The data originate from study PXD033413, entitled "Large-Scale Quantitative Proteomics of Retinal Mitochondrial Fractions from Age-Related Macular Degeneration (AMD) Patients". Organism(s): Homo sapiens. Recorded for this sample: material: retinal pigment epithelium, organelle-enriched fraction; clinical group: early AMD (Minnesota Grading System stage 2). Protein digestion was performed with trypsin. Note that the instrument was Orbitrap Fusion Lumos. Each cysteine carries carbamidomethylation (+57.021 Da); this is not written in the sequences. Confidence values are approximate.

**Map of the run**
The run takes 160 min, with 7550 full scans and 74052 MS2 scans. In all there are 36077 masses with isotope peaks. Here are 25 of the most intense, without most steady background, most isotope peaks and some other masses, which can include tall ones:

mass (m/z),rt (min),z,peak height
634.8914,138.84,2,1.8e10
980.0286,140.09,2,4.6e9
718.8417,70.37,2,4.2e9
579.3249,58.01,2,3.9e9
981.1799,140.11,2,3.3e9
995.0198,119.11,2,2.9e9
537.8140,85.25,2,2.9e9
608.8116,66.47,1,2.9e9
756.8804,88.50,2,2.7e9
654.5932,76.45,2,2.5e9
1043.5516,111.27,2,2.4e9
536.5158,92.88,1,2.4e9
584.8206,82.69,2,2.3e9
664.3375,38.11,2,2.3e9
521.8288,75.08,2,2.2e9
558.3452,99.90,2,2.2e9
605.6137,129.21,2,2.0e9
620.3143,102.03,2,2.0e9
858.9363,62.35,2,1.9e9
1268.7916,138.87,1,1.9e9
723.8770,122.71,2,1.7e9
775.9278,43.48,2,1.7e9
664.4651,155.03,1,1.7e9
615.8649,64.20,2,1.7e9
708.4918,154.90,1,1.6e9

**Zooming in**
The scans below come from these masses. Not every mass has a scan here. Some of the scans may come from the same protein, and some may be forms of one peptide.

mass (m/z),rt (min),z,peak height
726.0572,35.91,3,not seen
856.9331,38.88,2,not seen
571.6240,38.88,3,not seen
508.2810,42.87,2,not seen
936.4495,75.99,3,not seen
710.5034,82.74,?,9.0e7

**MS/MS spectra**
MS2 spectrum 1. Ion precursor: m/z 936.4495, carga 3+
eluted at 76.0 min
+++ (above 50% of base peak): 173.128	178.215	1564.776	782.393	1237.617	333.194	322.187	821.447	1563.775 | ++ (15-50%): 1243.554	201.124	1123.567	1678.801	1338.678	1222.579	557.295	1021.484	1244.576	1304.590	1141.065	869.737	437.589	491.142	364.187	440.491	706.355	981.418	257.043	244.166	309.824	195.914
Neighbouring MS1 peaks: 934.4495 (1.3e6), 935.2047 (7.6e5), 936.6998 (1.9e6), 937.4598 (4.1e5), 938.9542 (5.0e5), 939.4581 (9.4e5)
What each peak is:
m/z 322.19: y2 +FR
m/z 821.45: y6
m/z 1123.57: y9 +SSQ
m/z 1237.62: y10 +N
m/z 1563.78: y13 +PQT
m/z 782.39: y13^2
m/z 1678.80: y14 +D
m/z 201.12: b2 +SL
m/z 364.19: b3 +Y
m/z 1243.55: b10
m/z 173.13: a2
m/z 1564.78: y13 13C
Peptide call: SLYYDMNKLDPQTNSSQIKEEFR with an M+1 precursor, 0.90
Source protein: Receptor-type tyrosine-protein phosphatase mu (PTPRM, P28827)

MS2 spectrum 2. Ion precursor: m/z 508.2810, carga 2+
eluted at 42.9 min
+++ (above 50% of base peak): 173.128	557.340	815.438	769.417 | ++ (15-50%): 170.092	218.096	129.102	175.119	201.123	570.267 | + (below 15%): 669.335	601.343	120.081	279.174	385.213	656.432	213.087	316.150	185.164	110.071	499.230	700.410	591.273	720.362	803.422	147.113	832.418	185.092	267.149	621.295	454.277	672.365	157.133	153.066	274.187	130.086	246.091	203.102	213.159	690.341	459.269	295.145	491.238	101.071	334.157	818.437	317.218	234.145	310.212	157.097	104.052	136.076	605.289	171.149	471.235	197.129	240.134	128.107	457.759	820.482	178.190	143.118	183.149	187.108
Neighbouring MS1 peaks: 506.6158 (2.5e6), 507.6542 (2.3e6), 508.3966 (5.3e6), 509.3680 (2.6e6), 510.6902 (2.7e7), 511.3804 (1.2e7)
What each peak is:
m/z 147.11: y1 +K
m/z 317.22: y3 +AV
m/z 454.28: y4 +H
m/z 601.34: y5 +F
m/z 700.41: y6 +V
m/z 815.44: y7 +D
m/z 457.76: y8^2 +V
m/z 201.12: b2 +TV
m/z 316.15: b3 +D
m/z 129.10: y1-H2O
m/z 130.09: y1-NH3
m/z 173.13: a2
m/z 499.23: int(DVFH)
m/z 110.07: imm H
m/z 120.08: imm F
Peptide call: TVDVFHAVK, 0.99
Source protein: Receptor-type tyrosine-protein phosphatase mu (PTPRM, P28827)

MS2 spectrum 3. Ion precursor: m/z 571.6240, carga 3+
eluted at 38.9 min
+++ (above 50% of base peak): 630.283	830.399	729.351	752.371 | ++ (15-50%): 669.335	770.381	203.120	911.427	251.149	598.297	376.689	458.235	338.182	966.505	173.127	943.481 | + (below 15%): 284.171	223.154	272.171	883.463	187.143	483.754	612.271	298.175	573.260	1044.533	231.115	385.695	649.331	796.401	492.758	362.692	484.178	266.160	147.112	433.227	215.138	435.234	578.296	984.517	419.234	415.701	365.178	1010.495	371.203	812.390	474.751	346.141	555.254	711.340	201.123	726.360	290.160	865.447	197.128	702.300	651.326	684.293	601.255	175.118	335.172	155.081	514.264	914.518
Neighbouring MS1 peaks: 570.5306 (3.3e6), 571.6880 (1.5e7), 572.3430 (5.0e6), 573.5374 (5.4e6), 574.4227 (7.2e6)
What each peak is:
m/z 147.11: y1 +K
m/z 284.17: y2 +H
m/z 371.20: y3 +S
m/z 458.24: y4 +S
m/z 573.26: y5 +D
m/z 630.28: y6 +G
m/z 729.35: y7 +V
m/z 365.18: y7^2
m/z 830.40: y8 +T
m/z 415.70: y8^2
m/z 943.48: y9 +L
m/z 1044.53: y10 +T
m/z 251.15: b2 +HL
m/z 338.18: b3 +S
m/z 435.23: b4 +P
m/z 598.30: b5 +Y
m/z 669.34: b6 +A
m/z 335.17: b6^2
m/z 770.38: b7 +T
m/z 385.70: b7^2
m/z 883.46: b8 +L
m/z 984.52: b9 +T
m/z 492.76: b9^2
m/z 266.16: y2-H2O
m/z 555.25: y5-H2O
m/z 612.27: y6-H2O
m/z 711.34: y7-H2O
m/z 812.39: y8-H2O
m/z 651.33: b6-H2O
m/z 752.37: b7-H2O
m/z 376.69: b7-H2O^2
m/z 865.45: b8-H2O
m/z 433.23: b8-H2O^2
m/z 966.51: b9-H2O
m/z 483.75: b9-H2O^2
m/z 223.15: a2
m/z 173.13: int(LS-CO)
m/z 187.14: int(TL-CO)
m/z 197.13: int(TL-H2O)
m/z 201.12: int(LS)
m/z 215.14: int(TL)
m/z 298.18: int(LSP)
Peptide call: HLSPYATLTVGDSSHK, 0.99
Source protein: Extended synaptotagmin-1 (ESYT1, Q9BSJ8)

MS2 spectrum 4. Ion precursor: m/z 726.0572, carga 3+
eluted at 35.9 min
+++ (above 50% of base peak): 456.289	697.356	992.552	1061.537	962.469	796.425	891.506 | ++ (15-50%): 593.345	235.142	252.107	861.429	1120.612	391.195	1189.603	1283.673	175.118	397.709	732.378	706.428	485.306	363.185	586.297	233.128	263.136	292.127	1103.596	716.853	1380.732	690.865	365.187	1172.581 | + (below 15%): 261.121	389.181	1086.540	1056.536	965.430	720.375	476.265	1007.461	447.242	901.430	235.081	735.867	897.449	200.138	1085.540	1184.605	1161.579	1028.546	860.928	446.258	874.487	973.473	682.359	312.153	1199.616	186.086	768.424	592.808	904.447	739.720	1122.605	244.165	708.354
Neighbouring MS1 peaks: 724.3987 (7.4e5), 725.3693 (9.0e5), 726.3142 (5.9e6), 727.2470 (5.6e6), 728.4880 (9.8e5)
What each peak is:
m/z 175.12: y1 +R
m/z 456.29: y4 +PAI
m/z 593.35: y5 +H
m/z 706.43: y6 +L
m/z 891.51: y8 +GQ
m/z 446.26: y8^2
m/z 992.55: y9 +T
m/z 1120.61: y10 +Q
m/z 1283.67: y11 +Y
m/z 1380.73: y12 +P
m/z 690.87: y12^2
m/z 697.36: b6
m/z 796.43: b7 +V
m/z 447.24: b8^2 +P
m/z 1056.54: b9 +Y
m/z 1184.61: b10 +Q
m/z 592.81: b10^2
m/z 735.87: b13^2 +TGQ
m/z 860.93: b15^2 +LH
m/z 874.49: y8-NH3
m/z 1103.60: y10-NH3
m/z 682.36: y12-NH3^2
m/z 768.42: a7
m/z 1028.55: a9
m/z 720.38: parent-NH3^3
m/z 186.09: int(GQ)
m/z 233.13: int(PY-CO)
m/z 261.12: int(PY)
m/z 292.13: int(YQ)
m/z 312.15: int(DVP)
m/z 389.18: int(PYQ)
Peptide call: KREPADVPYQTGQLHPAIR, 0.99
Source protein: Receptor-type tyrosine-protein phosphatase mu (PTPRM, P28827)
Probable second peptide in the scan: VYQVTEQQISEK (2+), giving b2 263.14, y3 363.19, b3 391.20, y4 476.27, y6 732.38, y7 861.43, y8 962.47, y9 1061.54, y10 1189.60

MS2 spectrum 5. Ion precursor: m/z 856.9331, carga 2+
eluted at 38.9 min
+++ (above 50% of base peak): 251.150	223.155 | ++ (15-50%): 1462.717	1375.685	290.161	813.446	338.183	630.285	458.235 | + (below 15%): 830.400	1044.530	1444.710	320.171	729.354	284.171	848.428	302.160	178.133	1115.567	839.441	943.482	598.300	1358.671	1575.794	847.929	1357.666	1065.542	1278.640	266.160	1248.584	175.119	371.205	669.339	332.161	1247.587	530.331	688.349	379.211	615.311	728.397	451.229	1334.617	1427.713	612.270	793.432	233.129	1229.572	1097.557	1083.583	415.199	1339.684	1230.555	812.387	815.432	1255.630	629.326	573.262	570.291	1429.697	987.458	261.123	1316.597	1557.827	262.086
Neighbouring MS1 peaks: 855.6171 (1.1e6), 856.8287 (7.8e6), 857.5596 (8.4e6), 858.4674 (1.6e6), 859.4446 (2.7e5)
Same neutral mass as scan 3, in a different charge state and at about the same time. Shared peaks include scan 3's y3, y4, y5, y6, y7, y8, y9 and y10.
What each peak is:
m/z 284.17: y2 +HK
m/z 371.21: y3 +S
m/z 458.24: y4 +S
m/z 573.26: y5 +D
m/z 630.29: y6 +G
m/z 729.35: y7 +V
m/z 830.40: y8 +T
m/z 943.48: y9 +L
m/z 1044.53: y10 +T
m/z 1115.57: y11 +A
m/z 1278.64: y12 +Y
m/z 1375.69: y13 +P
m/z 688.35: y13^2
m/z 1462.72: y14 +S
m/z 1575.79: y15 +L
m/z 251.15: b2 +HL
m/z 338.18: b3 +S
m/z 598.30: b5 +PY
m/z 669.34: b6 +A
m/z 1083.58: b10
m/z 1255.63: b12 +GD
m/z 1429.70: b14 +SS
m/z 266.16: y2-H2O
m/z 612.27: y6-H2O
m/z 812.39: y8-H2O
m/z 1097.56: y11-H2O
m/z 1357.67: y13-H2O
m/z 1358.67: y13-NH3
m/z 1444.71: y14-H2O
m/z 320.17: b3-H2O
m/z 223.16: a2
m/z 847.93: parent-H2O^2
m/z 848.43: parent-NH3^2
m/z 233.13: int(PY-CO)
m/z 261.12: int(PY)
m/z 332.16: int(PYA)
Peptide call: HLSPYATLTVGDSSHK, 0.99
Source protein: Extended synaptotagmin-1 (ESYT1, Q9BSJ8)

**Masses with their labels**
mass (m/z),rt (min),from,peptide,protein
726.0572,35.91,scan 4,KREPADVPYQTGQLHPAIR,PTPRM
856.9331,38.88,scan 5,HLSPYATLTVGDSSHK,ESYT1
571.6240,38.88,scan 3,HLSPYATLTVGDSSHK,ESYT1
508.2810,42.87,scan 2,TVDVFHAVK,PTPRM
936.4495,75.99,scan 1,SLYYDMNKLDPQTNSSQIKEEFR with an M+1 precursor,PTPRM
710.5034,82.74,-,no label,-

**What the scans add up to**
- Scans 1, 2 and 4: 3 peptides of Receptor-type tyrosine-protein phosphatase mu (PTPRM, P28827). These scans cover residues 863-881, 1169-1191 and 1414-1422 of its 1452 residues.